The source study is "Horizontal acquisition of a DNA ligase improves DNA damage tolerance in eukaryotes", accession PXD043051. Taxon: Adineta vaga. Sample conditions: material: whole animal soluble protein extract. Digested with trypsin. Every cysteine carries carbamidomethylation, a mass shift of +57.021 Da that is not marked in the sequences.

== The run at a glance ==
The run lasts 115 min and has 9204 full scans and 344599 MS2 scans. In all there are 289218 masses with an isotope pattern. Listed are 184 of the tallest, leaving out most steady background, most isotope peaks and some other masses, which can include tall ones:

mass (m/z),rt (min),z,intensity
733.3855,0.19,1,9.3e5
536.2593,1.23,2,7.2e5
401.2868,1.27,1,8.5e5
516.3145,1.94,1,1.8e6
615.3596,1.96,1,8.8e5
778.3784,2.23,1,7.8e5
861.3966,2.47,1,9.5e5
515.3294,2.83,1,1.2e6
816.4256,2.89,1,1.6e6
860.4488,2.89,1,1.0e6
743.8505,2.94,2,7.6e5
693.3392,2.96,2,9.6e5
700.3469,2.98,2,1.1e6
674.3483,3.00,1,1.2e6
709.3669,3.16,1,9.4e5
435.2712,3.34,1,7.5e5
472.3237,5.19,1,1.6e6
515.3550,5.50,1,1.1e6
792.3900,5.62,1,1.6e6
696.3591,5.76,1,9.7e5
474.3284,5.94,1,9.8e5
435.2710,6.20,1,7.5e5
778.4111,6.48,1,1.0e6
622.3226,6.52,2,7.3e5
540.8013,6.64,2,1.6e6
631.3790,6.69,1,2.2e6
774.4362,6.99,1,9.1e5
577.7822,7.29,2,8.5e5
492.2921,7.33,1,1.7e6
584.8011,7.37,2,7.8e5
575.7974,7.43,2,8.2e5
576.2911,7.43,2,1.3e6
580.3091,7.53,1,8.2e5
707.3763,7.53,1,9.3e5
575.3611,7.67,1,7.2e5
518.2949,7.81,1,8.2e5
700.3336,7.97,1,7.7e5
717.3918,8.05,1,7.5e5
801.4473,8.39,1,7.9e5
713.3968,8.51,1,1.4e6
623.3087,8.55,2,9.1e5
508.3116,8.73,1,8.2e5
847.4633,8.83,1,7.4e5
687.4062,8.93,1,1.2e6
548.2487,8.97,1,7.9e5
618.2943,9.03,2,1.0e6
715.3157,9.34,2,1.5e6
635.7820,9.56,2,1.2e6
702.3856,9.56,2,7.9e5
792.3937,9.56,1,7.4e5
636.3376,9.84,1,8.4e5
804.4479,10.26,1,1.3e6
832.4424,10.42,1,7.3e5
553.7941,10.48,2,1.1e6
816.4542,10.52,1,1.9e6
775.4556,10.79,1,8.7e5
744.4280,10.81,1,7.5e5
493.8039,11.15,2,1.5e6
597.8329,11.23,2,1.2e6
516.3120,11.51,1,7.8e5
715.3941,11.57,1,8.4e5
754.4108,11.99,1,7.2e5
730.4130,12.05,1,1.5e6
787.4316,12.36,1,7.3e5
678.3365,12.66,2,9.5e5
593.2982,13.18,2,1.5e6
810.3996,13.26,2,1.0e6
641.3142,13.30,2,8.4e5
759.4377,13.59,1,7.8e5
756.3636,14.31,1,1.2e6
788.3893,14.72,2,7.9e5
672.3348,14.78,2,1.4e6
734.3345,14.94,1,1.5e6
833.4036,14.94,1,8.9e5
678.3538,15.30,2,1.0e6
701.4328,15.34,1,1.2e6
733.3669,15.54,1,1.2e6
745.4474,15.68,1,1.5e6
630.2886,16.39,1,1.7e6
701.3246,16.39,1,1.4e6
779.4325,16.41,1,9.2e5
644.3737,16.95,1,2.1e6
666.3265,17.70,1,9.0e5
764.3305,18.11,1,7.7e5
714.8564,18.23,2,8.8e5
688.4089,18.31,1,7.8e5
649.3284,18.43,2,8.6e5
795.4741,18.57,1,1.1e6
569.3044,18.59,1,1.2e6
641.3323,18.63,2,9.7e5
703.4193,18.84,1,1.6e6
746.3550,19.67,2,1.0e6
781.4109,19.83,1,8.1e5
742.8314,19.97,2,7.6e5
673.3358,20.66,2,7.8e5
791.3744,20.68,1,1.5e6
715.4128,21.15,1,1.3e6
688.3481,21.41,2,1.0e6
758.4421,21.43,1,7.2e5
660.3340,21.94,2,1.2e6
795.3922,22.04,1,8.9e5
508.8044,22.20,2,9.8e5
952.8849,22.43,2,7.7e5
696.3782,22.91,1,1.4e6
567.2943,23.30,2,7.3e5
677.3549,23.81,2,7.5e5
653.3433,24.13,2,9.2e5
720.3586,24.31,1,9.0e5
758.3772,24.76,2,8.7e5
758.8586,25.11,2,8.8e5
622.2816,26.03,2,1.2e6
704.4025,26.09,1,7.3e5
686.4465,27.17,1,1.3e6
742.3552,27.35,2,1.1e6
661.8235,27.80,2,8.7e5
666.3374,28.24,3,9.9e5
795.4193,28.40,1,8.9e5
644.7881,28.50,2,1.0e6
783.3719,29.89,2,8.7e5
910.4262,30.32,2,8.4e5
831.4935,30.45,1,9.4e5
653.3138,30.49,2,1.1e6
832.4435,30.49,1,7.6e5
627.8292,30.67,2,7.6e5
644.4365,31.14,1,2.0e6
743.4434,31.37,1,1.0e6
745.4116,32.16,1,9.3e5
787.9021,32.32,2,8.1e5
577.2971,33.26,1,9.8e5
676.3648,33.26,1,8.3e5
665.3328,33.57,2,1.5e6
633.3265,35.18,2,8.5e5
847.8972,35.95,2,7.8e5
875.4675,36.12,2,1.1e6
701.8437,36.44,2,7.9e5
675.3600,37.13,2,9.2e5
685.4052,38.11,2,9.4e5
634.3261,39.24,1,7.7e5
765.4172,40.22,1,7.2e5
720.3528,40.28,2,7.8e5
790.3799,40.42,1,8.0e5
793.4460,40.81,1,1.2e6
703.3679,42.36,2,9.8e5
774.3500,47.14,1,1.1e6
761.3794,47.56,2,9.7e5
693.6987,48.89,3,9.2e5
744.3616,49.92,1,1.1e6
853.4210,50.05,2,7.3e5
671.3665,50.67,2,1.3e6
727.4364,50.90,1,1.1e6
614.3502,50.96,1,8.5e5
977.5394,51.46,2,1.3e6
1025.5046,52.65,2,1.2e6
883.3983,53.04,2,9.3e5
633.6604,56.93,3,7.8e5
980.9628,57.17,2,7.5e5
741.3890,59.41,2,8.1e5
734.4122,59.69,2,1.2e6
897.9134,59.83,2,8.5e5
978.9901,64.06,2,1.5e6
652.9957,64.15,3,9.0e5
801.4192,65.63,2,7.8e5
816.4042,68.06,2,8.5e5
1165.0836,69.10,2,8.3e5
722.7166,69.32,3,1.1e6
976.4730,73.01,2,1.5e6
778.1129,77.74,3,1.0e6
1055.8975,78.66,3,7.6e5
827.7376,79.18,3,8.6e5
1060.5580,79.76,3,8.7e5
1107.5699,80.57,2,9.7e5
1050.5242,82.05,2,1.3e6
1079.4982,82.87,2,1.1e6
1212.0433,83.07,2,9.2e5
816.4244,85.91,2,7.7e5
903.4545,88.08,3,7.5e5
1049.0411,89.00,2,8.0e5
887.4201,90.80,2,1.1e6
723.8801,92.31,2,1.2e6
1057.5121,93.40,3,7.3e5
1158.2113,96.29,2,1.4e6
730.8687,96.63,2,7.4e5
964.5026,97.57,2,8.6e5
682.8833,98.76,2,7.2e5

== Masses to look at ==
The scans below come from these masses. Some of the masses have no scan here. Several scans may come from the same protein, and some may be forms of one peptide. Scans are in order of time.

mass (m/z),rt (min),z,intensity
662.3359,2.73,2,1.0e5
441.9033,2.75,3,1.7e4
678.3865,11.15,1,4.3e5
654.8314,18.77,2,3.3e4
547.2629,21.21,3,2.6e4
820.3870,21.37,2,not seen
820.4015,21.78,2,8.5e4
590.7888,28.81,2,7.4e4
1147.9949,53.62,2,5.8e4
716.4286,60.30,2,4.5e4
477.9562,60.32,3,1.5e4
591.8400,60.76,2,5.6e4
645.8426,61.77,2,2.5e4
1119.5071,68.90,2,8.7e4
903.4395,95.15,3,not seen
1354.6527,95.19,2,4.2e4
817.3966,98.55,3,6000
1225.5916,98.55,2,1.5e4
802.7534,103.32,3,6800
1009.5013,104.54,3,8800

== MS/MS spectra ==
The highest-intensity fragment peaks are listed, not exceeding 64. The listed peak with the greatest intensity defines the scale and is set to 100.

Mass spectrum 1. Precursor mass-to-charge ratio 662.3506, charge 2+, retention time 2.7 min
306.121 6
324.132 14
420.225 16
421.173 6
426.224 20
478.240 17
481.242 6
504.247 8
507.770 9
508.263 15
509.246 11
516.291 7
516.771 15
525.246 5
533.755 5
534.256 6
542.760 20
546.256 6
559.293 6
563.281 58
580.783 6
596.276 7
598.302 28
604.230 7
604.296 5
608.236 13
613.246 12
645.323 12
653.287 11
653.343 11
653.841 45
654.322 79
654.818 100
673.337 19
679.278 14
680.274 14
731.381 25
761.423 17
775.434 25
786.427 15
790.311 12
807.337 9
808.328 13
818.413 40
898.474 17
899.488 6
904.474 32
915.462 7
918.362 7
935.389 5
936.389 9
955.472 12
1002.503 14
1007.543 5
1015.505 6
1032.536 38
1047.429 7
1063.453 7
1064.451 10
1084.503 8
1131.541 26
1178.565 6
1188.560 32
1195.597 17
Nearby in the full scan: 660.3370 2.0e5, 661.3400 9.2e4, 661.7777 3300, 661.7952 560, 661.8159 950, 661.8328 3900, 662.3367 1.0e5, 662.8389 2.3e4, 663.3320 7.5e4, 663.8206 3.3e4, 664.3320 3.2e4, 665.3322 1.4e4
Annotated peaks: 426.224 -> y3 +HNR, 563.281 -> y4 +H, 775.434 -> y6 +LV, 904.474 -> y7 +E, 1032.536 -> y8 +Q, 516.771 -> y8++, 1195.597 -> y9 +Y, 598.302 -> y9++, 420.225 -> b3 +KYQ, 761.423 -> b6 +ELV, 898.474 -> b7 +H, 546.256 -> y4-NH3, 1015.505 -> y8-NH3, 507.770 -> y8-H2O++, 508.263 -> y8-NH3++, 1178.565 -> y9-NH3, 645.323 -> b5-NH3, 653.343 -> p-H2O++, 653.841 -> p-NH3++, 421.173 -> int. YQE, 534.256 -> int. YQEL
Rank 1: KYQELVHHNR [high]
Source protein: IPO4/5-like TPR repeats domain-containing protein (BJG266_LOCUS26840, A0A815R0P1, Adineta steineri)

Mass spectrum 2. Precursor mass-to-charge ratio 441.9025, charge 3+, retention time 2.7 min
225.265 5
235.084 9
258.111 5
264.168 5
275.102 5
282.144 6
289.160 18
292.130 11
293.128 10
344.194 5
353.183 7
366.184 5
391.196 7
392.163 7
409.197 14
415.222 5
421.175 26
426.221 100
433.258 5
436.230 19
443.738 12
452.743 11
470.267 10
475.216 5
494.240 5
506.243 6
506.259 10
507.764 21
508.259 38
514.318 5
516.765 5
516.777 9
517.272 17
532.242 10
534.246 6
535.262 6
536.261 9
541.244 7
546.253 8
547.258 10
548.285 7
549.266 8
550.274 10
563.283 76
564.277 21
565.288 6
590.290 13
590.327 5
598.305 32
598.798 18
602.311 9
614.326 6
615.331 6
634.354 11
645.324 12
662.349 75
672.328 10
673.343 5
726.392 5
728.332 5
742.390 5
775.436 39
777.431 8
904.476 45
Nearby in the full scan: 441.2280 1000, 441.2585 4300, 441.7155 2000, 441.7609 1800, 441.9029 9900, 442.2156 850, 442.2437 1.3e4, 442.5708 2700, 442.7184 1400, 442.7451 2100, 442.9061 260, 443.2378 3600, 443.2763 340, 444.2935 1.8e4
Same neutral mass as scan 1, at another charge and at about the same time. The peaks in common include that scan's y3, y4, y6, y7, y8++ and y9++.
Annotated peaks: 289.160 -> y2 +NR, 426.221 -> y3 +H, 563.283 -> y4 +H, 282.144 -> y4++, 775.436 -> y6 +LV, 904.476 -> y7 +E, 452.743 -> y7++, 516.765 -> y8++ +Q, 598.305 -> y9++ +Y, 549.266 -> b4, 662.349 -> b5 +L, 409.197 -> y3-NH3, 546.253 -> y4-NH3, 443.738 -> y7-H2O++, 507.764 -> y8-H2O++, 508.259 -> y8-NH3++, 532.242 -> b4-NH3, 645.324 -> b5-NH3, 264.168 -> a2, 634.354 -> a5, 436.230 -> p-NH3+++, 258.111 -> int. QE, 292.130 -> int. YQ, 421.175 -> int. YQE
Rank 1: KYQELVHHNR [high]
Source protein: IPO4/5-like TPR repeats domain-containing protein (BJG266_LOCUS26840, A0A815R0P1, Adineta steineri)

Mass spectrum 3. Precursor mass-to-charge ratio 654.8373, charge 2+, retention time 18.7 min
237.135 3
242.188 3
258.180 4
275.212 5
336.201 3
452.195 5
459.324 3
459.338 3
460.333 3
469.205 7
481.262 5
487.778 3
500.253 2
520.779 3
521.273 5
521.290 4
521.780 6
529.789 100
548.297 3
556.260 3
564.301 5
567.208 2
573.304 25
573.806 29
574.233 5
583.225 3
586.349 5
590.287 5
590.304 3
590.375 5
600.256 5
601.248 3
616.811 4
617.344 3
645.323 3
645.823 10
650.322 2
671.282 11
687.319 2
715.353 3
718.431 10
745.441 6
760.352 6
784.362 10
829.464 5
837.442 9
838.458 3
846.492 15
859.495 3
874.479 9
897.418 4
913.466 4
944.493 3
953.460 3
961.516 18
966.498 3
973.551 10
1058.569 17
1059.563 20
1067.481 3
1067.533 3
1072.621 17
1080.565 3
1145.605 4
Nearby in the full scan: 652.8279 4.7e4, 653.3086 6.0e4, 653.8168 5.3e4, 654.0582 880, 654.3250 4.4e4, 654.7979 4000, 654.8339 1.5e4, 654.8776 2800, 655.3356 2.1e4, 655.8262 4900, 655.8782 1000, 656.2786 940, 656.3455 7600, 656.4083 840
Annotated peaks: 275.212 -> y2 +KK, 590.375 -> y5 +MAL, 718.431 -> y6 +Q, 846.492 -> y7 +Q, 961.516 -> y8 +D, 481.262 -> y8++, 1058.569 -> y9 +P, 529.789 -> y9++, 1145.605 -> y10 +S, 573.304 -> y10++, 258.180 -> y2-NH3, 829.464 -> y7-NH3, 944.493 -> y8-NH3, 520.779 -> y9-H2O++, 521.273 -> y9-NH3++, 564.301 -> y10-H2O++, 242.188 -> int. LK, 469.205 -> int. PDQQ, 671.282 -> int. PDQQMA, 521.780 -> y9-NH3++ iso1, 573.806 -> y10++ iso1, 1059.563 -> y9 iso1
Rank 1: YSPDQQMALKK [high]
Source protein: IPO4/5-like TPR repeats domain-containing protein (BJG266_LOCUS26840, A0A815R0P1, Adineta steineri)
Likely also present: HVVVEKPMTIR/2 at m/z 654.88, with 237.135 -> b2, 617.344 -> y5, 745.441 -> y6, 973.551 -> y8, 1072.621 -> y9

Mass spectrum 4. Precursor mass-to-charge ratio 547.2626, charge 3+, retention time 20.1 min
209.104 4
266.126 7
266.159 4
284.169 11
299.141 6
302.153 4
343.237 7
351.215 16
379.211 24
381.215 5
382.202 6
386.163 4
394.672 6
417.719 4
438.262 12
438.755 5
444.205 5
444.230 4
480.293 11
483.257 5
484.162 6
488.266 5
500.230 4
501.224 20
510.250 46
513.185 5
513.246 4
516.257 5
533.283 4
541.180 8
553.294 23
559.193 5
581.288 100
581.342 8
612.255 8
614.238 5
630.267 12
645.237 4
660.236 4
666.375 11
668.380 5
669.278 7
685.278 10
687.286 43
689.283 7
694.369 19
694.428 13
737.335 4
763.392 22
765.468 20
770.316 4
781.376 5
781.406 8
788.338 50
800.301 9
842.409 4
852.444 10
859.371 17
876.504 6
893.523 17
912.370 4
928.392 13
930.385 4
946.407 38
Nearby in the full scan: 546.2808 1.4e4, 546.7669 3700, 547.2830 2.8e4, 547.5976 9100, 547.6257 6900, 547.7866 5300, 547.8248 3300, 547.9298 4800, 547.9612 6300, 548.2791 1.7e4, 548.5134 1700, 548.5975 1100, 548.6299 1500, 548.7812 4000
Annotated peaks: 284.169 -> y2 +HK, 444.205 -> y3 +C, 501.224 -> y4 +G, 630.267 -> y5 +E, 687.286 -> y6 +G, 788.338 -> y7 +T, 394.672 -> y7++, 859.371 -> y8 +A, 946.407 -> y9 +S, 209.104 -> b2 +HA, 266.126 -> b3 +G, 379.211 -> b4 +L, 510.250 -> b5 +M, 581.288 -> b6 +A, 694.369 -> b7 +I, 781.406 -> b8 +S, 852.444 -> b9 +A, 612.255 -> y5-H2O, 669.278 -> y6-H2O, 770.316 -> y7-H2O, 386.163 -> y7-NH3++, 928.392 -> y9-H2O, 763.392 -> b8-H2O, 382.202 -> b8-H2O++, 417.719 -> b9-H2O++, 351.215 -> a4, 553.294 -> a6, 666.375 -> a7, 302.153 -> int. GLM, 484.162 -> int. EGCH
Rank 1: HAGLMAISATGEGCHK [low]; else HAGLMALSATGEGCHK [low]
These differ only by I and L, which have the same mass.
Source protein: IPO4/5-like TPR repeats domain-containing protein (BJG266_LOCUS26840, A0A815R0P1, Adineta steineri)

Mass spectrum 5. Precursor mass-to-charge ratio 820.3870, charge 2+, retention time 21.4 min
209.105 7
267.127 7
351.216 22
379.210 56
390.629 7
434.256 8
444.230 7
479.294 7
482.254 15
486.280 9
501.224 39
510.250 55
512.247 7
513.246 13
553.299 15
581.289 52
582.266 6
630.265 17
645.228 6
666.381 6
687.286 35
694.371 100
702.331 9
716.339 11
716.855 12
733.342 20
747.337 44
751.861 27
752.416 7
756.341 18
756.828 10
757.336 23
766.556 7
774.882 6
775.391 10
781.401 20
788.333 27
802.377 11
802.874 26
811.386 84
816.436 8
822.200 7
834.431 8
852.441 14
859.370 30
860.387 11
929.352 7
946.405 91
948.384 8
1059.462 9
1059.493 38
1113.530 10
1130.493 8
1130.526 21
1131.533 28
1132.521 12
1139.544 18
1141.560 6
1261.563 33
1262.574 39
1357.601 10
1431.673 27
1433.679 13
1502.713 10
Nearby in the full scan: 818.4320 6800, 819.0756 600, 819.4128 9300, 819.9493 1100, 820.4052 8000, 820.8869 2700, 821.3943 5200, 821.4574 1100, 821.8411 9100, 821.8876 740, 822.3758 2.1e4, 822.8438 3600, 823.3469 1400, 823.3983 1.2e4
Annotated peaks: 501.224 -> y4, 630.265 -> y5 +E, 687.286 -> y6 +G, 788.333 -> y7 +T, 859.370 -> y8 +A, 946.405 -> y9 +S, 1059.493 -> y10 +I, 1130.526 -> y11 +A, 1261.563 -> y12 +M, 1431.673 -> y14 +GL, 716.339 -> y14++, 1502.713 -> y15 +A, 751.861 -> y15++, 209.105 -> b2 +HA, 379.210 -> b4 +GL, 510.250 -> b5 +M, 581.289 -> b6 +A, 694.371 -> b7 +I, 781.401 -> b8 +S, 852.441 -> b9 +A, 1139.544 -> b12 +TGE, 747.337 -> b15++ +GCH, 834.431 -> b9-H2O, 351.216 -> a4, 482.254 -> a5, 666.381 -> a7, 811.386 -> p-H2O++, 1131.533 -> y11 iso1, 1262.574 -> y12 iso1
Rank 1: HAGLMAISATGEGCHK [low]; else HAGLMALSATGEGCHK [low]
These differ only by I and L, which have the same mass.
Source protein: IPO4/5-like TPR repeats domain-containing protein (BJG266_LOCUS26840, A0A815R0P1, Adineta steineri)

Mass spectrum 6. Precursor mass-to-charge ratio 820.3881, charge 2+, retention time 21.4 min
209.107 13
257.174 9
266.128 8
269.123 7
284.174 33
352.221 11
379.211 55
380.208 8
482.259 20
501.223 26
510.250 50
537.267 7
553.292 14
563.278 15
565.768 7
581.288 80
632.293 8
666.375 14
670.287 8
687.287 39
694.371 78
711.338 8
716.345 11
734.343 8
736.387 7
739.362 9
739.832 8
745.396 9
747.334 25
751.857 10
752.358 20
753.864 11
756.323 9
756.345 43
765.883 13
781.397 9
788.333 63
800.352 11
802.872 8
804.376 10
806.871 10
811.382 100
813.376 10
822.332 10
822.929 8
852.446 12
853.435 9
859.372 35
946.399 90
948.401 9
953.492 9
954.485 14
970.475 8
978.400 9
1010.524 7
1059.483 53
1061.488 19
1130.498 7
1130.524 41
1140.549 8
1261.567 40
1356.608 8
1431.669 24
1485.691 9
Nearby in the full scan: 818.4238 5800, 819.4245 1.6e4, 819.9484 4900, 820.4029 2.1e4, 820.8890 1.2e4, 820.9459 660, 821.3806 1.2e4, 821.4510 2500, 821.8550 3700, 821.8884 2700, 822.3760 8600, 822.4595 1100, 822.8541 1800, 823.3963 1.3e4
Annotated peaks: 284.174 -> y2 +HK, 501.223 -> y4 +GC, 687.287 -> y6 +GE, 788.333 -> y7 +T, 859.372 -> y8 +A, 946.399 -> y9 +S, 1059.483 -> y10 +I, 1130.524 -> y11 +A, 565.768 -> y11++, 1261.567 -> y12 +M, 1431.669 -> y14 +GL, 716.345 -> y14++, 751.857 -> y15++ +A, 209.107 -> b2 +HA, 266.128 -> b3 +G, 379.211 -> b4 +L, 510.250 -> b5 +M, 581.288 -> b6 +A, 694.371 -> b7 +I, 781.397 -> b8 +S, 852.446 -> b9 +A, 953.492 -> b10 +T, 1010.524 -> b11 +G, 1356.608 -> b14 +EGC, 747.334 -> b15++ +H, 1485.691 -> y15-NH3, 563.278 -> b6-H2O, 553.292 -> a6, 666.375 -> a7, 811.382 -> p-H2O++
Rank 1: HAGLMAISATGEGCHK [low]; else HAGLMALSATGEGCHK [low]
These differ only by I and L, which have the same mass.
Source protein: IPO4/5-like TPR repeats domain-containing protein (BJG266_LOCUS26840, A0A815R0P1, Adineta steineri)

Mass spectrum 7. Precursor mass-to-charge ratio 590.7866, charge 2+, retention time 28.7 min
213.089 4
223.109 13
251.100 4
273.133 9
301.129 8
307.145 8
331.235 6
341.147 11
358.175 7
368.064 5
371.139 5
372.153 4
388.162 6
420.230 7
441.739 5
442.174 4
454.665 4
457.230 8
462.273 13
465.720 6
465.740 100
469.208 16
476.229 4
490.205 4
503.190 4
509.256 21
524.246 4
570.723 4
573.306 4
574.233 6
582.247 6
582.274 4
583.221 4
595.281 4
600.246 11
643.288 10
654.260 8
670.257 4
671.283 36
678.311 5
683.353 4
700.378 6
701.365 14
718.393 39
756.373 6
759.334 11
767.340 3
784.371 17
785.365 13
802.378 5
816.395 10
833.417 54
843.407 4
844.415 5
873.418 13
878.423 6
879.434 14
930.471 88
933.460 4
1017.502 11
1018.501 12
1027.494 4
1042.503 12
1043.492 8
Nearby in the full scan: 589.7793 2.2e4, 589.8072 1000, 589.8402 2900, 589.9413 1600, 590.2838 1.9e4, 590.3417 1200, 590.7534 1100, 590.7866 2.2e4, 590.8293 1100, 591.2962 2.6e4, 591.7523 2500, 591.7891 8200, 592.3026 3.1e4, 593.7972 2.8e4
Relative to scan 3, this peptide measures about 128.10 Da lighter. Moved by the same mass, divided by the ion's charge: that scan's y5 to 462.273 (y4 here), y7 to 718.393 (y6 here), y8 to 833.417 (y7 here), y9 to 930.471 (y8 here), y9++ to 465.740 (y8++ here).
Annotated peaks: 331.235 -> y3 +ALK, 462.273 -> y4 +M, 718.393 -> y6 +QQ, 833.417 -> y7 +D, 930.471 -> y8 +P, 465.740 -> y8++, 1017.502 -> y9 +S, 509.256 -> y9++, 251.100 -> b2 +YS, 573.306 -> y5-NH3, 701.365 -> y6-NH3, 816.395 -> y7-NH3, 457.230 -> y8-NH3++, 223.109 -> a2, 582.274 -> p-NH3++, 213.089 -> int. PD, 341.147 -> int. PDQ, 372.153 -> int. DQQ, 388.162 -> int. QQM, 503.190 -> int. DQQM, 600.246 -> int. PDQQM, 671.283 -> int. PDQQMA, 1018.501 -> y9 iso1
Rank 1: YSPDQQMALK [fairly high]
Source protein: IPO4/5-like TPR repeats domain-containing protein (BJG266_LOCUS26840, A0A815R0P1, Adineta steineri)

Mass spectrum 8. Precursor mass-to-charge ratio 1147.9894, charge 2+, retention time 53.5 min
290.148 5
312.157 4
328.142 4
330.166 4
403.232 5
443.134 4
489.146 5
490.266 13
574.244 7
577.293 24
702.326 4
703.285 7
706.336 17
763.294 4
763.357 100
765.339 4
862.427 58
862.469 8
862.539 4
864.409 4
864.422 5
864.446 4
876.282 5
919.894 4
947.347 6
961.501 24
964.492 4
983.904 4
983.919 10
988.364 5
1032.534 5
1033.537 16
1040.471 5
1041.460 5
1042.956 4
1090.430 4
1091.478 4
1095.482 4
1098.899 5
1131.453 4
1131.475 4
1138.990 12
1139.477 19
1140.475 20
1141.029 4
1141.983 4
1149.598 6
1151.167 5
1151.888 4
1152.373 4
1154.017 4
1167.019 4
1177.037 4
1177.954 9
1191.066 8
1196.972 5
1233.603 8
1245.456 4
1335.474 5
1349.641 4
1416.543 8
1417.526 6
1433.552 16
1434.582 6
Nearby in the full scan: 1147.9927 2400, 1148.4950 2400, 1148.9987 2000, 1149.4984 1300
Annotated peaks: 290.148 -> y2 +DR, 403.232 -> y3 +L, 490.266 -> y4 +S, 577.293 -> y5 +S, 706.336 -> y6 +E, 763.357 -> y7 +G, 862.427 -> y8 +V, 961.501 -> y9 +V, 1032.534 -> y10 +A, 1233.603 -> y12 +SN, 330.166 -> b3 +DTI, 574.244 -> b5 +ED, 703.285 -> b6 +E, 947.347 -> b8 +ED, 1433.552 -> b13, 312.157 -> b3-H2O, 1245.456 -> b11-H2O, 1416.543 -> b13-NH3, 1138.990 -> p-H2O++, 1139.477 -> p-NH3++, 489.146 -> int. DEED
Rank 1: DTIEDEEDDSNAVVGESSLDR [high]
Source protein: IPO4/5-like TPR repeats domain-containing protein (BJG266_LOCUS26840, A0A815R0P1, Adineta steineri)

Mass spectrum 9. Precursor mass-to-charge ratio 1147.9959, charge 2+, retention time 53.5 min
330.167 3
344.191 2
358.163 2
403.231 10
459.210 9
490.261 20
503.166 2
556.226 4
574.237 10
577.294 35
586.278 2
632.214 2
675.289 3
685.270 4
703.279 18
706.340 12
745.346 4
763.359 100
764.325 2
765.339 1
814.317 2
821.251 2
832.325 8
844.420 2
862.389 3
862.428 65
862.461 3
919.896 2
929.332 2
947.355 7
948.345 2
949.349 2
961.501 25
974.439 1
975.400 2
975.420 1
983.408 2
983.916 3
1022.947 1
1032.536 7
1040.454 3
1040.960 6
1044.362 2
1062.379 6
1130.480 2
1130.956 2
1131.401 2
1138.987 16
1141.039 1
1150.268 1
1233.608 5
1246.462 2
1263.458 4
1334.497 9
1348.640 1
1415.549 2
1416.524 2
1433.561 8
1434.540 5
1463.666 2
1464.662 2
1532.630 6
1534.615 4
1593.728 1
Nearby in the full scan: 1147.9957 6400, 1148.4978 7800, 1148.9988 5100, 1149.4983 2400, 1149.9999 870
Same precursor as scan 8 and at about the same time. Recurring here: scan 8's y4, y5, y6, y7, y8, y9, y10 and y12.
Annotated peaks: 403.231 -> y3 +LDR, 490.261 -> y4 +S, 577.294 -> y5 +S, 706.340 -> y6 +E, 763.359 -> y7 +G, 862.428 -> y8 +V, 961.501 -> y9 +V, 1032.536 -> y10 +A, 1233.608 -> y12 +SN, 1348.640 -> y13 +D, 1463.666 -> y14 +D, 983.408 -> y18++, 330.167 -> b3 +DTI, 459.210 -> b4 +E, 574.237 -> b5 +D, 703.279 -> b6 +E, 832.325 -> b7 +E, 947.355 -> b8 +D, 1062.379 -> b9 +D, 1263.458 -> b11 +SN, 1334.497 -> b12 +A, 1433.561 -> b13 +V, 1532.630 -> b14 +V, 745.346 -> y7-H2O, 844.420 -> y8-H2O, 556.226 -> b5-H2O, 685.270 -> b6-H2O, 814.317 -> b7-H2O, 929.332 -> b8-H2O, 1044.362 -> b9-H2O, 1131.401 -> b10-H2O, 1415.549 -> b13-H2O, 1416.524 -> b13-NH3, 675.289 -> a6, 1138.987 -> p-H2O++, 358.163 -> int. IED, 503.166 -> int. EDEE, 983.916 -> y18++ iso1, 1464.662 -> y14 iso1
Rank 1: DTIEDEEDDSNAVVGESSLDR [high]
Source protein: IPO4/5-like TPR repeats domain-containing protein (BJG266_LOCUS26840, A0A815R0P1, Adineta steineri)

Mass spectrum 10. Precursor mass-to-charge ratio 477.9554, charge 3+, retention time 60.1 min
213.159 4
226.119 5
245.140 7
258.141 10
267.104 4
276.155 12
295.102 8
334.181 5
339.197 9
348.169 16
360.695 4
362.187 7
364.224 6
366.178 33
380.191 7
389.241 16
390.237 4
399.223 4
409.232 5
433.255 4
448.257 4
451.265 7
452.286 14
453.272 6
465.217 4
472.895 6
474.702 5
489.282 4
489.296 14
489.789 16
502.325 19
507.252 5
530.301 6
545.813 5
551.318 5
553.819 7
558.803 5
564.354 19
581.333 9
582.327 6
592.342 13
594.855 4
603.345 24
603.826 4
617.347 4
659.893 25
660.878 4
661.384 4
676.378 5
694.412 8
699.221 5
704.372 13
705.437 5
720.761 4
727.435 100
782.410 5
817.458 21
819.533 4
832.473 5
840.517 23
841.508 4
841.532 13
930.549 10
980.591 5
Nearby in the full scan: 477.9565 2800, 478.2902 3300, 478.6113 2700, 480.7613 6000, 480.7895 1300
Annotated peaks: 276.155 -> y2 +EK, 389.241 -> y3 +I, 502.325 -> y4 +I, 727.435 -> y6 +PQ, 364.224 -> y6++, 840.517 -> y7 +L, 489.296 -> y8++ +H, 553.819 -> y9++ +E, 603.345 -> y10++ +V, 659.893 -> y11++ +L, 592.342 -> b5, 705.437 -> b6 +L, 930.549 -> b8 +PQ, 258.141 -> y2-H2O, 564.354 -> a5, 213.159 -> int. LV, 226.119 -> int. PQ, 348.169 -> int. VEH-H2O, 366.178 -> int. VEH, 452.286 -> int. LPQI, 581.333 -> int. PQIIE
Rank 1: LLVEHLPQIIEK [medium]; else ILVEHLPQIIEK [very low]
These differ only by I and L, which have the same mass.
Source protein: IPO4/5-like TPR repeats domain-containing protein (BJG266_LOCUS26840, A0A815R0P1, Adineta steineri)

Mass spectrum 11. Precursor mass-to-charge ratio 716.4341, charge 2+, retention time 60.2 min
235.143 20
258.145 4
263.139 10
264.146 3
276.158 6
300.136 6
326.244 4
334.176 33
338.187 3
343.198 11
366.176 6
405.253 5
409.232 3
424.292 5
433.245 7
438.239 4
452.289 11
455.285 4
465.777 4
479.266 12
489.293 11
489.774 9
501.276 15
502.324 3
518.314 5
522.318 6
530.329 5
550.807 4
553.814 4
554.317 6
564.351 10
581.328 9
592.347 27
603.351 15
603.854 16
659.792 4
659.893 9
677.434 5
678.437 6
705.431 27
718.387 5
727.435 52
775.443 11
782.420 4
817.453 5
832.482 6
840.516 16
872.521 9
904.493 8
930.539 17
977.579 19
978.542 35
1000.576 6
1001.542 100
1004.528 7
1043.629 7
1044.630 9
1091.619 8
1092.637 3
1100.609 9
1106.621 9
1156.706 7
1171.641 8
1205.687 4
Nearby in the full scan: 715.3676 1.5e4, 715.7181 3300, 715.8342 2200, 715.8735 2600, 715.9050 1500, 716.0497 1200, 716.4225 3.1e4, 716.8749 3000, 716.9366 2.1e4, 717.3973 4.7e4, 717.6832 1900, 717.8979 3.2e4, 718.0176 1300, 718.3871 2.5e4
Annotated peaks: 276.158 -> y2 +EK, 502.324 -> y4 +II, 727.435 -> y6 +PQ, 840.516 -> y7 +L, 977.579 -> y8 +H, 489.293 -> y8++, 1106.621 -> y9 +E, 553.814 -> y9++, 1205.687 -> y10 +V, 603.351 -> y10++, 659.893 -> y11++ +L, 326.244 -> b3 +LLV, 455.285 -> b4 +E, 592.347 -> b5 +H, 705.431 -> b6 +L, 930.539 -> b8 +PQ, 465.777 -> b8++, 1043.629 -> b9 +I, 522.318 -> b9++, 1156.706 -> b10 +I, 258.145 -> y2-H2O, 564.351 -> a5, 677.434 -> a6, 366.176 -> int. VEH, 452.289 -> int. LPQI, 581.328 -> int. PQIIE, 603.854 -> y10++ iso1, 1044.630 -> b9 iso1
Rank 1: LLVEHLPQIIEK [medium]; else ILVEHLPQIIEK [very low]
These differ only by I and L, which have the same mass.
Source protein: IPO4/5-like TPR repeats domain-containing protein (BJG266_LOCUS26840, A0A815R0P1, Adineta steineri)
Likely also present: VYAVPEGTVVFPR/2 at m/z 717.39, with 263.139 -> b2, 334.176 -> b3, 433.245 -> b4, 775.443 -> y7, 904.493 -> y8, 1001.542 -> y9, 1100.609 -> y10, 1171.641 -> y11

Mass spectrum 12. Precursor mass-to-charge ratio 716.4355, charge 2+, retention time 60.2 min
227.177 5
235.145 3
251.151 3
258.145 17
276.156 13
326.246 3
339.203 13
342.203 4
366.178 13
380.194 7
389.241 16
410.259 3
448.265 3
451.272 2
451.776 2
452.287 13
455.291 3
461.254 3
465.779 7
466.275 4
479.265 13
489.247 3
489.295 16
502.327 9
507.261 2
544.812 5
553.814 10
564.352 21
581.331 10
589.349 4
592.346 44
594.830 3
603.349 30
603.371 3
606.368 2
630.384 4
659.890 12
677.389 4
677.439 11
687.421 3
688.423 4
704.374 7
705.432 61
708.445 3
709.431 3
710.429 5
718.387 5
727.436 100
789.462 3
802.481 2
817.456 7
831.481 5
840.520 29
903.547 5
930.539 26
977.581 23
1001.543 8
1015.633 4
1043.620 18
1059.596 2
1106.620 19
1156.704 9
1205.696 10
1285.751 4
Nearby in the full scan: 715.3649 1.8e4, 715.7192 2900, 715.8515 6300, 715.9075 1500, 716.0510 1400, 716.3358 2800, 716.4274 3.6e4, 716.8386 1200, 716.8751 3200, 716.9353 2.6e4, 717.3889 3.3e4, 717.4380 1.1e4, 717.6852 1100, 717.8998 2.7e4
Annotated peaks: 276.156 -> y2 +EK, 389.241 -> y3 +I, 502.327 -> y4 +I, 630.384 -> y5 +Q, 727.436 -> y6 +P, 840.520 -> y7 +L, 977.581 -> y8 +H, 489.295 -> y8++, 1106.620 -> y9 +E, 553.814 -> y9++, 1205.696 -> y10 +V, 603.349 -> y10++, 659.890 -> y11++ +L, 227.177 -> b2 +LL, 326.246 -> b3 +V, 455.291 -> b4 +E, 592.346 -> b5 +H, 705.432 -> b6 +L, 802.481 -> b7 +P, 930.539 -> b8 +Q, 465.779 -> b8++, 1043.620 -> b9 +I, 1156.704 -> b10 +I, 1285.751 -> b11 +E, 258.145 -> y2-H2O, 709.431 -> y6-H2O, 544.812 -> y9-H2O++, 594.830 -> y10-NH3++, 687.421 -> b6-H2O, 564.352 -> a5, 677.439 -> a6, 1015.633 -> a9, 251.151 -> int. HL, 339.203 -> int. LPQ, 342.203 -> int. LVE, 366.178 -> int. VEH, 380.194 -> int. EHL, 452.287 -> int. LPQI, 479.265 -> int. LVEH, 581.331 -> int. PQIIE
Rank 1: LLVEHLPQIIEK [medium]; else ILVEHLPQIIEK [very low]
These differ only by I and L, which have the same mass.
Source protein: IPO4/5-like TPR repeats domain-containing protein (BJG266_LOCUS26840, A0A815R0P1, Adineta steineri)

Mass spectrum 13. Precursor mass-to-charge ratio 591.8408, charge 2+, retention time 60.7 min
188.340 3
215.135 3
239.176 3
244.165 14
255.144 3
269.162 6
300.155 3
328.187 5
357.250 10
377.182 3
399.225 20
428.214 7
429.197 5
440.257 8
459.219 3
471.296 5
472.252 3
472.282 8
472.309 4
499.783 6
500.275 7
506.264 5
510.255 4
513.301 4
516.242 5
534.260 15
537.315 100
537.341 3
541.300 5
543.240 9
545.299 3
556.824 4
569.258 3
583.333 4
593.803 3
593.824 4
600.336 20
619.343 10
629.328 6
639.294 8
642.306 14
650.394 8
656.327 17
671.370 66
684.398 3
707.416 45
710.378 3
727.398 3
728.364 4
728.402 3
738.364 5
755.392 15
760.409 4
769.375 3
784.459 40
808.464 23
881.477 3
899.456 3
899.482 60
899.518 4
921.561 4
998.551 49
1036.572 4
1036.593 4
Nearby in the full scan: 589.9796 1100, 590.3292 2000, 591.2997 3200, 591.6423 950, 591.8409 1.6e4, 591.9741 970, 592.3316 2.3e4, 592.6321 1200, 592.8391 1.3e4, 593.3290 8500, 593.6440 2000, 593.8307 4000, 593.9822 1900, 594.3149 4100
Annotated peaks: nothing assigned
Rank 1: none found

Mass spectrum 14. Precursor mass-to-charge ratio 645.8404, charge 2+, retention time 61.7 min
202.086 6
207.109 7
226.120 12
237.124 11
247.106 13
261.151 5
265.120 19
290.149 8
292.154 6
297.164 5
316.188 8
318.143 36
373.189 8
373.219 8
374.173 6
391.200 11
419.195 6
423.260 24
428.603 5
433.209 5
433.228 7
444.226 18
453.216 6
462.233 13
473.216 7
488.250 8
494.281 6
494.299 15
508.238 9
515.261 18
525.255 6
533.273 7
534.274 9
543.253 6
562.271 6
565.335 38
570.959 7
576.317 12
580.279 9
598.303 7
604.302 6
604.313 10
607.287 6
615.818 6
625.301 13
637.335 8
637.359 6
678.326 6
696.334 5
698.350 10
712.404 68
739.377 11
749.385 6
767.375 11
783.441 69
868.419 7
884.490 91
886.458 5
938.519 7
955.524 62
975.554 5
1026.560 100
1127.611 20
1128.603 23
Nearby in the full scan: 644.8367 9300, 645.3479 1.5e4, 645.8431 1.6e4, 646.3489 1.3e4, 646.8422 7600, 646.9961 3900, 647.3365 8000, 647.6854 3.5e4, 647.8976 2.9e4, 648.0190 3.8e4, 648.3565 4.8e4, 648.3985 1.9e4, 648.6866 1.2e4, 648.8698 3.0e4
Annotated peaks: 423.260 -> y3 +YLK, 494.299 -> y4 +A, 565.335 -> y5 +A, 712.404 -> y6 +F, 783.441 -> y7 +A, 884.490 -> y8 +T, 955.524 -> y9 +A, 1026.560 -> y10 +A, 1127.611 -> y11 +T, 265.120 -> b2 +YT, 508.238 -> b5 +AAT, 868.419 -> b9, 247.106 -> b2-H2O, 318.143 -> b3-H2O, 237.124 -> a2, 637.335 -> p-NH3++, 290.149 -> int. AFA, 391.200 -> int. ATAF, 453.216 -> int. FAAY
Rank 1: YTAATAFAAYLK [high]
Source protein: IPO4/5-like TPR repeats domain-containing protein (BJG266_LOCUS26840, A0A815R0P1, Adineta steineri)

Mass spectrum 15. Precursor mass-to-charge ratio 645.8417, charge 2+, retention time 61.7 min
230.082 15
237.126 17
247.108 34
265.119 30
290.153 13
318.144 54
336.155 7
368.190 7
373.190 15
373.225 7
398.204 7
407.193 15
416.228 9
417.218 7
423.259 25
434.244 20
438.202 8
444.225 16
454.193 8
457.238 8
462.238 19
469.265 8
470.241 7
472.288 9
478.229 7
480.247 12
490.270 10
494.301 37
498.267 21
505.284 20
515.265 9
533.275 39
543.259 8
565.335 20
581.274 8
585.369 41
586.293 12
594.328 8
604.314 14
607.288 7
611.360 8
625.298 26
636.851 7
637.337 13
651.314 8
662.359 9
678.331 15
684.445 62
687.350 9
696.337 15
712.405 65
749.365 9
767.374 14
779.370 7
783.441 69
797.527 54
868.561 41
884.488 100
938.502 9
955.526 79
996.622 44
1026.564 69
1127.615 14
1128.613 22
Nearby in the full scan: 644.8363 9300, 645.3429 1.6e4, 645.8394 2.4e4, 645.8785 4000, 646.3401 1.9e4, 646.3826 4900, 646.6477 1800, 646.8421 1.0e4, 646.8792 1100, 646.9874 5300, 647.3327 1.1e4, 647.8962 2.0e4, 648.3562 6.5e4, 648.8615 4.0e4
Same precursor as scan 14 and at about the same time. Recurring here: scan 14's y4, y5, y6, y7, y8, y9, y10 and y11.
Annotated peaks: 423.259 -> y3 +YLK, 494.301 -> y4 +A, 565.335 -> y5 +A, 712.405 -> y6 +F, 783.441 -> y7 +A, 884.488 -> y8 +T, 955.526 -> y9 +A, 1026.564 -> y10 +A, 1127.615 -> y11 +T, 265.119 -> b2 +YT, 336.155 -> b3 +A, 407.193 -> b4 +A, 938.502 -> y9-NH3, 469.265 -> y9-H2O++, 247.108 -> b2-H2O, 318.144 -> b3-H2O, 779.370 -> b8-H2O, 237.126 -> a2
Rank 1: YTAATAFAAYLK [high]
Source protein: IPO4/5-like TPR repeats domain-containing protein (BJG266_LOCUS26840, A0A815R0P1, Adineta steineri)

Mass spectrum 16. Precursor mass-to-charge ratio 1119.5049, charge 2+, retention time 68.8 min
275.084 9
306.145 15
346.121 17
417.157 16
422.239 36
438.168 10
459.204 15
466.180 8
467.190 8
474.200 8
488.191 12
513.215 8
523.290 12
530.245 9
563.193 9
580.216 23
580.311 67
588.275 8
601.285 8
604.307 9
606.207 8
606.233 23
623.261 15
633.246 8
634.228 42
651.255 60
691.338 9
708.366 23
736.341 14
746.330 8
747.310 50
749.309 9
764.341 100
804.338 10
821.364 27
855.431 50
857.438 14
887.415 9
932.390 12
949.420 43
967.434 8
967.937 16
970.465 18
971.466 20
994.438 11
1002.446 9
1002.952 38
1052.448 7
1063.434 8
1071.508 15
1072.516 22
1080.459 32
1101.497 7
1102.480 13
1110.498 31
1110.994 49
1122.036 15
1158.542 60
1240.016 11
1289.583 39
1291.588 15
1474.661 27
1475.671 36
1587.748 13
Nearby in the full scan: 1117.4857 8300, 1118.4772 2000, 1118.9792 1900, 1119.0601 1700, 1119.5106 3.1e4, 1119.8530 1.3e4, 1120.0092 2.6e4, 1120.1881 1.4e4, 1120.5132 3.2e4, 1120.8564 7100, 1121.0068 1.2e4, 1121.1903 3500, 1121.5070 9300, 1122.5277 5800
Annotated peaks: 422.239 -> y3 +FQK, 523.290 -> y4 +T, 580.311 -> y5 +G, 708.366 -> y6 +Q, 855.431 -> y7 +F, 970.465 -> y8 +D, 1071.508 -> y9 +T, 1158.542 -> y10 +S, 1289.583 -> y11 +M, 1474.661 -> y13 +GQ, 1587.748 -> y14 +L, 1002.446 -> y18++, 306.145 -> b3 +YAA, 466.180 -> b4 +C, 580.216 -> b5 +N, 651.255 -> b6 +A, 764.341 -> b7 +L, 821.364 -> b8 +G, 949.420 -> b9 +Q, 1080.459 -> b10 +M, 691.338 -> y6-NH3, 563.193 -> b5-NH3, 633.246 -> b6-H2O, 634.228 -> b6-NH3, 746.330 -> b7-H2O, 747.310 -> b7-NH3, 804.338 -> b8-NH3, 932.390 -> b9-NH3, 1063.434 -> b10-NH3, 623.261 -> a6, 736.341 -> a7, 1110.498 -> p-H2O++, 1110.994 -> p-NH3++, 346.121 -> int. ACN, 417.157 -> int. AACN, 459.204 -> int. CNAL, 971.466 -> y8 iso1, 1475.671 -> y13 iso1
Rank 1: YAACNALGQMSTDFQGTFQK [low]; else YAACNAIGQMSTDFQGTFQK [low]
These differ only by I and L, which have the same mass.
Source protein: IPO4/5-like TPR repeats domain-containing protein (BJG266_LOCUS26840, A0A815R0P1, Adineta steineri)

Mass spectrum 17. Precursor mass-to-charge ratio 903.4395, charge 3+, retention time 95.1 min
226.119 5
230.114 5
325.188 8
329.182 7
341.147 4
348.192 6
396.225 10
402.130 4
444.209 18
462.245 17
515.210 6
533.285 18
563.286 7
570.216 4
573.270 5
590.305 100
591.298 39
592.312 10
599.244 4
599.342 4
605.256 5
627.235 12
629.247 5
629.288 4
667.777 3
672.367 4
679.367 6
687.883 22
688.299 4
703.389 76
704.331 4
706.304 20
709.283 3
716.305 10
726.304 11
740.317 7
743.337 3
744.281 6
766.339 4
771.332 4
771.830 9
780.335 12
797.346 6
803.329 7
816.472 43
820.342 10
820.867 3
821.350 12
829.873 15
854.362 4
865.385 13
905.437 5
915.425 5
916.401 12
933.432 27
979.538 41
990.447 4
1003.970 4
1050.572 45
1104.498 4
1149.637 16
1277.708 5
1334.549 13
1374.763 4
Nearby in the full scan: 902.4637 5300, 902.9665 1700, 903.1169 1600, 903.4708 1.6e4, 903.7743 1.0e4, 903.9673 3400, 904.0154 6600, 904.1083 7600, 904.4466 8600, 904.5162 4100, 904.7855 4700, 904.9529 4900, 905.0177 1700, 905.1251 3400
Annotated peaks: 462.245 -> y3 +WTR, 533.285 -> y4 +A, 590.305 -> y5 +G, 703.389 -> y6 +I, 816.472 -> y7 +L, 979.538 -> y8 +Y, 1050.572 -> y9 +A, 1149.637 -> y10 +V, 1277.708 -> y11 +Q, 1374.763 -> y12 +P, 687.883 -> y12++, 230.114 -> b2 +TQ, 329.182 -> b3 +V, 444.209 -> b4 +D, 706.304 -> b6 +FD, 820.342 -> b7 +N, 933.432 -> b8 +L, 990.447 -> b9 +G, 1104.498 -> b10 +N, 1334.549 -> b12 +DD, 679.367 -> y12-NH3++, 573.270 -> b5-H2O, 688.299 -> b6-H2O, 803.329 -> b7-NH3, 915.425 -> b8-H2O, 916.401 -> b8-NH3, 905.437 -> a8, 226.119 -> int. PQ, 325.188 -> int. PQV, 341.147 -> int. DPQ, 348.192 -> int. AYL, 396.225 -> int. PQVA, 672.367 -> int. PQVAYL
Rank 1: TQVDFDNLGNDDPQVAYLIGAWTR [high]
Source protein: a variant or close relative of IPO4/5-like TPR repeats domain-containing protein (BJG266_LOCUS26840, A0A815R0P1, Adineta steineri)

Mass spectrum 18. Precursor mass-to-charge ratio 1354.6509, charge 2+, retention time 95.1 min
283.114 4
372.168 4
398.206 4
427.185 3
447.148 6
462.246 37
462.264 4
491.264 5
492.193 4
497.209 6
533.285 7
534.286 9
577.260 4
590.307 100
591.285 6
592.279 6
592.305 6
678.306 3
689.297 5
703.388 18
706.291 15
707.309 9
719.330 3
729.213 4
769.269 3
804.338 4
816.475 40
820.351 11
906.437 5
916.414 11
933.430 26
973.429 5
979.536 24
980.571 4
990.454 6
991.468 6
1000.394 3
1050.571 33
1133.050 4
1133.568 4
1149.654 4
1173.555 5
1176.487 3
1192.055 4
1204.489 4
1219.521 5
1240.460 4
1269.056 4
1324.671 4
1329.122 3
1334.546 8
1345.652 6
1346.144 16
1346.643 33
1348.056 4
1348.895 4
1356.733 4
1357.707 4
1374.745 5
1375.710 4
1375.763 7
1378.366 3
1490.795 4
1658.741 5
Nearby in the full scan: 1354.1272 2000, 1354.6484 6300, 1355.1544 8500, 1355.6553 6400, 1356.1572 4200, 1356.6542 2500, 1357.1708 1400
The same neutral mass as scan 17, at another charge and at about the same time. The peaks in common include scan 17's y4, y5, y6, y7, y8, y9, y10 and y12.
Annotated peaks: 462.246 -> y3 +WTR, 533.285 -> y4 +A, 590.307 -> y5 +G, 703.388 -> y6 +I, 816.475 -> y7 +L, 979.536 -> y8 +Y, 1050.571 -> y9 +A, 1149.654 -> y10 +V, 1374.745 -> y12 +PQ, 1133.050 -> y20++, 591.285 -> b5, 820.351 -> b7 +DN, 933.430 -> b8 +L, 990.454 -> b9 +G, 1219.521 -> b11 +ND, 1334.546 -> b12 +D, 1658.741 -> b15 +PQV, 1356.733 -> y12-H2O, 1357.707 -> y12-NH3, 427.185 -> b4-NH3, 916.414 -> b8-NH3, 973.429 -> b9-NH3, 1345.652 -> p-H2O++, 1346.144 -> p-NH3++, 1346.643 -> p-NH3++ iso1
Rank 1: TQVDFDNLGNDDPQVAYLIGAWTR [high]
Source protein: a variant or close relative of IPO4/5-like TPR repeats domain-containing protein (BJG266_LOCUS26840, A0A815R0P1, Adineta steineri)

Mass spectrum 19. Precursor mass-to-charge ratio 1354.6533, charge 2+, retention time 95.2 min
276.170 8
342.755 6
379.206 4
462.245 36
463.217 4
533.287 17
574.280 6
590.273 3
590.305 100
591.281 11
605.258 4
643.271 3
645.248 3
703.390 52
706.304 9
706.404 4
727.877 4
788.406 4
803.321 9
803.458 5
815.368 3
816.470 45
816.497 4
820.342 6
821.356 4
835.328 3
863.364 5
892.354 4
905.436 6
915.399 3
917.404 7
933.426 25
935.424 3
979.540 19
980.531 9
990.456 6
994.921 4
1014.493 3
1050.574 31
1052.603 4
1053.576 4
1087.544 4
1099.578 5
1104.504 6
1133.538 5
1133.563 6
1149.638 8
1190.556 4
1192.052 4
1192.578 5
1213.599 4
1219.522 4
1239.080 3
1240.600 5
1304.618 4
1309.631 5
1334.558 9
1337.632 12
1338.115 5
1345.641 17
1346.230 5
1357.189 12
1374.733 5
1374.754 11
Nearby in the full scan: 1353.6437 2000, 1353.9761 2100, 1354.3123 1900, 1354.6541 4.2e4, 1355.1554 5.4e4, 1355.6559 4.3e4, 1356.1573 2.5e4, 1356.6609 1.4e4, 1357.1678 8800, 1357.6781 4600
Same neutral mass as scan 17, at another charge and at about the same time. Shared peaks include scan 17's y4, y5, y6, y7, y8, y9, y10 and y12.
Annotated peaks: 276.170 -> y2 +TR, 462.245 -> y3 +W, 533.287 -> y4 +A, 590.305 -> y5 +G, 703.390 -> y6 +I, 816.470 -> y7 +L, 979.540 -> y8 +Y, 1050.574 -> y9 +A, 1149.638 -> y10 +V, 1374.754 -> y12 +PQ, 1190.556 -> y21++, 591.281 -> b5, 706.304 -> b6 +D, 820.342 -> b7 +N, 933.426 -> b8 +L, 990.456 -> b9 +G, 1104.504 -> b10 +N, 1219.522 -> b11 +D, 1334.558 -> b12 +D, 803.321 -> b7-NH3, 905.436 -> a8, 1345.641 -> p-H2O++
Rank 1: TQVDFDNLGNDDPQVAYLIGAWTR [high]
Source protein: a variant or close relative of IPO4/5-like TPR repeats domain-containing protein (BJG266_LOCUS26840, A0A815R0P1, Adineta steineri)

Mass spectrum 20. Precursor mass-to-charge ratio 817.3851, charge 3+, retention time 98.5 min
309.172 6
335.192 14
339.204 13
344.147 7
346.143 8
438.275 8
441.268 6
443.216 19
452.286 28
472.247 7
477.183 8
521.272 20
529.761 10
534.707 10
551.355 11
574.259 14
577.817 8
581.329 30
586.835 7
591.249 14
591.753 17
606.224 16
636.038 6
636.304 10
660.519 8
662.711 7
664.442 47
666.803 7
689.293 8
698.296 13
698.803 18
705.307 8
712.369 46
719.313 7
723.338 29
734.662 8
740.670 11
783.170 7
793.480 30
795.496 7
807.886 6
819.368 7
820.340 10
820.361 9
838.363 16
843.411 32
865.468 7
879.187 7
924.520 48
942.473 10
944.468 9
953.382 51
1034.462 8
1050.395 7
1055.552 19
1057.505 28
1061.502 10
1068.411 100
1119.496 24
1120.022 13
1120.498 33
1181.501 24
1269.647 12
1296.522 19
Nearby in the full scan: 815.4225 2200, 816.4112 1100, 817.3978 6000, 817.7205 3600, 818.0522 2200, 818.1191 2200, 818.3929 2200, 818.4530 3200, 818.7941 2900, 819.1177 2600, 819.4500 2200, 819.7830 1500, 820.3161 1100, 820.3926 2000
Annotated peaks: 335.192 -> y3 +STK, 521.272 -> y4 +W, 636.304 -> y5 +D, 723.338 -> y6 +S, 838.363 -> y7 +D, 953.382 -> y8 +D, 1068.411 -> y9 +D, 534.707 -> y9++, 1181.501 -> y10 +L, 591.249 -> y10++, 1296.522 -> y11 +D, 698.296 -> y12++ +V, 1119.496 -> y19++, 438.275 -> b4, 551.355 -> b5 +L, 664.442 -> b6 +L, 793.480 -> b7 +E, 924.520 -> b8 +M, 1055.552 -> b9 +M, 1269.647 -> b11 +VD, 705.307 -> y6-H2O, 820.340 -> y7-H2O, 1050.395 -> y9-H2O, 689.293 -> y12-H2O++, 339.204 -> int. PQL, 344.147 -> int. DLD, 346.143 -> int. MVD, 443.216 -> int. VDLD, 452.286 -> int. PQLL, 477.183 -> int. MMVD, 581.329 -> int. PQLLE, 712.369 -> int. PQLLEM, 591.753 -> y10++ iso1, 698.803 -> y12++ iso1
Rank 1: LVPQLLEMMVDLDDDSDWSTK [high]
Source protein: a variant or close relative of IPO4/5-like TPR repeats domain-containing protein (BJG266_LOCUS26840, A0A815R0P1, Adineta steineri)

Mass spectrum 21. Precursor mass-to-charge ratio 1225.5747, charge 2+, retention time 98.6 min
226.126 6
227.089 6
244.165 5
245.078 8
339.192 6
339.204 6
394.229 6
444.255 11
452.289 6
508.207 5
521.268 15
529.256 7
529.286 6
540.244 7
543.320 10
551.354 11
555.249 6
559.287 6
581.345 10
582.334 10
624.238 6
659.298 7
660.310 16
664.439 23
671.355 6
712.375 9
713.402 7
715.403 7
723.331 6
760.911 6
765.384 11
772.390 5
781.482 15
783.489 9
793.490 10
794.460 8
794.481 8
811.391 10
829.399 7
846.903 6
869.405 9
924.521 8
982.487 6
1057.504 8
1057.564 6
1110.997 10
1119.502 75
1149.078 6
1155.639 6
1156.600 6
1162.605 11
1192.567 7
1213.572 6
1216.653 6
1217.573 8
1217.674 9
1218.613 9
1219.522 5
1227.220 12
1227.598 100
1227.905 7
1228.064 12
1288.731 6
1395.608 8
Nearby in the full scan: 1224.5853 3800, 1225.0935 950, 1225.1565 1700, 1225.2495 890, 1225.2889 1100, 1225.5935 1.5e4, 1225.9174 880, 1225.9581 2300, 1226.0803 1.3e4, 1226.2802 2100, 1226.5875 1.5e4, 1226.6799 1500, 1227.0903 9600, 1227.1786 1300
Same neutral mass as scan 20, at another charge and at about the same time. Shared peaks include scan 20's b5, b6, b7, b8, y4, y6 and y19++.
Annotated peaks: 521.268 -> y4, 723.331 -> y6 +SD, 1119.502 -> y19++, 551.354 -> b5, 664.439 -> b6 +L, 793.490 -> b7 +E, 924.521 -> b8 +M, 1110.997 -> y19-NH3++, 339.204 -> int. PQL, 452.289 -> int. PQLL
Rank 1: LVPQLLEMMVDLDDDSDWSTK [fairly high]
Source protein: a variant or close relative of IPO4/5-like TPR repeats domain-containing protein (BJG266_LOCUS26840, A0A815R0P1, Adineta steineri)

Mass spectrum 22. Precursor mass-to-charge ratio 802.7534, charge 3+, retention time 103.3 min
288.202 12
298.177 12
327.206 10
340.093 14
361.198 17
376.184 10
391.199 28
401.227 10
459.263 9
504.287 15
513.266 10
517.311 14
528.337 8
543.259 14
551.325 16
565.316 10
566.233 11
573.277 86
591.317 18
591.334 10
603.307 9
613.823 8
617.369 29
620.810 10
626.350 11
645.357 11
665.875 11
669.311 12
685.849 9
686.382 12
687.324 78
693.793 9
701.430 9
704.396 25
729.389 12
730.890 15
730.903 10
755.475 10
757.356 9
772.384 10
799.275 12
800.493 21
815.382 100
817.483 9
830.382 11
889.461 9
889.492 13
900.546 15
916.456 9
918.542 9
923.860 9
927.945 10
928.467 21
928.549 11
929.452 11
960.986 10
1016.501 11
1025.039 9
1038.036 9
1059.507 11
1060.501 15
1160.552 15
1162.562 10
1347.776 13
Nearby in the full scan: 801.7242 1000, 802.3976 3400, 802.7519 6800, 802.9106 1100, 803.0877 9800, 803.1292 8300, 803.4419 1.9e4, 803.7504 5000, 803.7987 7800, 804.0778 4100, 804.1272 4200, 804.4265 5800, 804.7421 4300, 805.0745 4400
Annotated peaks: 361.198 -> y2 +WR, 573.277 -> y4 +PD, 687.324 -> y5 +N, 815.382 -> y6 +Q, 928.467 -> y7 +L, 1059.507 -> y8 +M, 1160.552 -> y9 +T, 591.317 -> b5, 704.396 -> b6 +I, 817.483 -> b7 +L, 918.542 -> b8 +T, 1347.776 -> b12, 669.311 -> y5-H2O, 1038.036 -> y17-H2O++, 686.382 -> b6-H2O, 327.206 -> int. VLN, 391.199 -> int. LNY, 504.287 -> int. LNYI, 1060.501 -> y8 iso1
Rank 1: TVLNYILTTVQTMLQNPDWR [high]
Source protein: IPO4/5-like TPR repeats domain-containing protein (BJG266_LOCUS26840, A0A815R0P1, Adineta steineri)

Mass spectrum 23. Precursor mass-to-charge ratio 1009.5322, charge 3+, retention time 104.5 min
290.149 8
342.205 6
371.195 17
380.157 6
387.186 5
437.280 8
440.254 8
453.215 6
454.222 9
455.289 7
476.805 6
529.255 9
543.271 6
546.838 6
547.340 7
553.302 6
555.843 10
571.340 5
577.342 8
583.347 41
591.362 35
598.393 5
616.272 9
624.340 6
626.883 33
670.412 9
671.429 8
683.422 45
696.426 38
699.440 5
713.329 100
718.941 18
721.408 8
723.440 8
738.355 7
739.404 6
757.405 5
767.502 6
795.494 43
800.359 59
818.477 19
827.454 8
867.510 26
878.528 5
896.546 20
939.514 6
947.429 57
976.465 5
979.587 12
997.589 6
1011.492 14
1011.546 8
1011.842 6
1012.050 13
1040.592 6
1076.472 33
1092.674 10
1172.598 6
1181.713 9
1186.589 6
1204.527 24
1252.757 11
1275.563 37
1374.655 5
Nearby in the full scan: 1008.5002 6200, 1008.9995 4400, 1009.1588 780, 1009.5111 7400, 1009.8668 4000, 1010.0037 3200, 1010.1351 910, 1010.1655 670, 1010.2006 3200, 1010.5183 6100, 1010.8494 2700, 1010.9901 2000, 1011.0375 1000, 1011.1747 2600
Annotated peaks: 290.149 -> y2 +DR, 453.215 -> y3 +Y, 616.272 -> y4 +Y, 713.329 -> y5 +P, 800.359 -> y6 +S, 947.429 -> y7 +F, 1076.472 -> y8 +E, 1204.527 -> y9 +Q, 1275.563 -> y10 +A, 1374.655 -> y11 +V, 738.355 -> y12++ +T, 455.289 -> b4, 583.347 -> b5 +Q, 696.426 -> b6 +I, 795.494 -> b7 +V, 896.546 -> b8 +T, 997.589 -> b9 +T, 1181.713 -> b11 +LA, 1252.757 -> b12 +A, 437.280 -> b4-H2O, 878.528 -> b8-H2O, 979.587 -> b9-H2O, 1092.674 -> b10-H2O, 767.502 -> a7, 342.205 -> int. VLE, 371.195 -> int. LEQ, 387.186 -> int. ADTV
Rank 1: LVLEQIVTTLAAIADTVAQEFSPYYDR [high]
Source protein: IPO4/5-like TPR repeats domain-containing protein (BJG266_LOCUS26840, A0A815R0P1, Adineta steineri)

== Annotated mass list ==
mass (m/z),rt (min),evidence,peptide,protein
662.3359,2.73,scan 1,KYQELVHHNR,IPO4/5-like TPR repeats domain-containing protein (A0A815R0P1)
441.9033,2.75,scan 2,KYQELVHHNR,IPO4/5-like TPR repeats domain-containing protein (A0A815R0P1)
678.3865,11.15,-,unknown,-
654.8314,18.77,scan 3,YSPDQQMALKK,IPO4/5-like TPR repeats domain-containing protein (A0A815R0P1)
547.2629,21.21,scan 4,HAGLMAISATGEGCHK (I or L uncertain),IPO4/5-like TPR repeats domain-containing protein (A0A815R0P1)
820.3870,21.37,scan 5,HAGLMAISATGEGCHK (I or L uncertain),IPO4/5-like TPR repeats domain-containing protein (A0A815R0P1)
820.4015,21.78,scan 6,HAGLMAISATGEGCHK (I or L uncertain),IPO4/5-like TPR repeats domain-containing protein (A0A815R0P1)
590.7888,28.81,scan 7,YSPDQQMALK,IPO4/5-like TPR repeats domain-containing protein (A0A815R0P1)
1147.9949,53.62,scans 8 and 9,DTIEDEEDDSNAVVGESSLDR,IPO4/5-like TPR repeats domain-containing protein (A0A815R0P1)
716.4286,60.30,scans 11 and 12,LLVEHLPQIIEK (I or L uncertain),IPO4/5-like TPR repeats domain-containing protein (A0A815R0P1)
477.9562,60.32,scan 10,LLVEHLPQIIEK (I or L uncertain),IPO4/5-like TPR repeats domain-containing protein (A0A815R0P1)
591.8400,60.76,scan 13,unknown,-
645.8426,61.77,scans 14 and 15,YTAATAFAAYLK,IPO4/5-like TPR repeats domain-containing protein (A0A815R0P1)
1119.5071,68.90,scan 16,YAACNALGQMSTDFQGTFQK (I or L uncertain),IPO4/5-like TPR repeats domain-containing protein (A0A815R0P1)
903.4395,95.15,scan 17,TQVDFDNLGNDDPQVAYLIGAWTR,a variant or close relative of IPO4/5-like TPR repeats domain-containing protein (A0A815R0P1)
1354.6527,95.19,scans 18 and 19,TQVDFDNLGNDDPQVAYLIGAWTR,a variant or close relative of IPO4/5-like TPR repeats domain-containing protein (A0A815R0P1)
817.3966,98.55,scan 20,LVPQLLEMMVDLDDDSDWSTK,a variant or close relative of IPO4/5-like TPR repeats domain-containing protein (A0A815R0P1)
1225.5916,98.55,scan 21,LVPQLLEMMVDLDDDSDWSTK,a variant or close relative of IPO4/5-like TPR repeats domain-containing protein (A0A815R0P1)
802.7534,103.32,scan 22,TVLNYILTTVQTMLQNPDWR,IPO4/5-like TPR repeats domain-containing protein (A0A815R0P1)
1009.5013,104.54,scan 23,LVLEQIVTTLAAIADTVAQEFSPYYDR,IPO4/5-like TPR repeats domain-containing protein (A0A815R0P1)

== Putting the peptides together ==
- Scans 1, 2, 3, 4, 5, 6, 7, 8, 9, 10, 11, 12, 14, 15, 16, 17, 18, 19, 20, 21, 22 and 23: 12 peptides of IPO4/5-like TPR repeats domain-containing protein (BJG266_LOCUS26840, A0A815R0P1, Adineta steineri) or of its close relatives.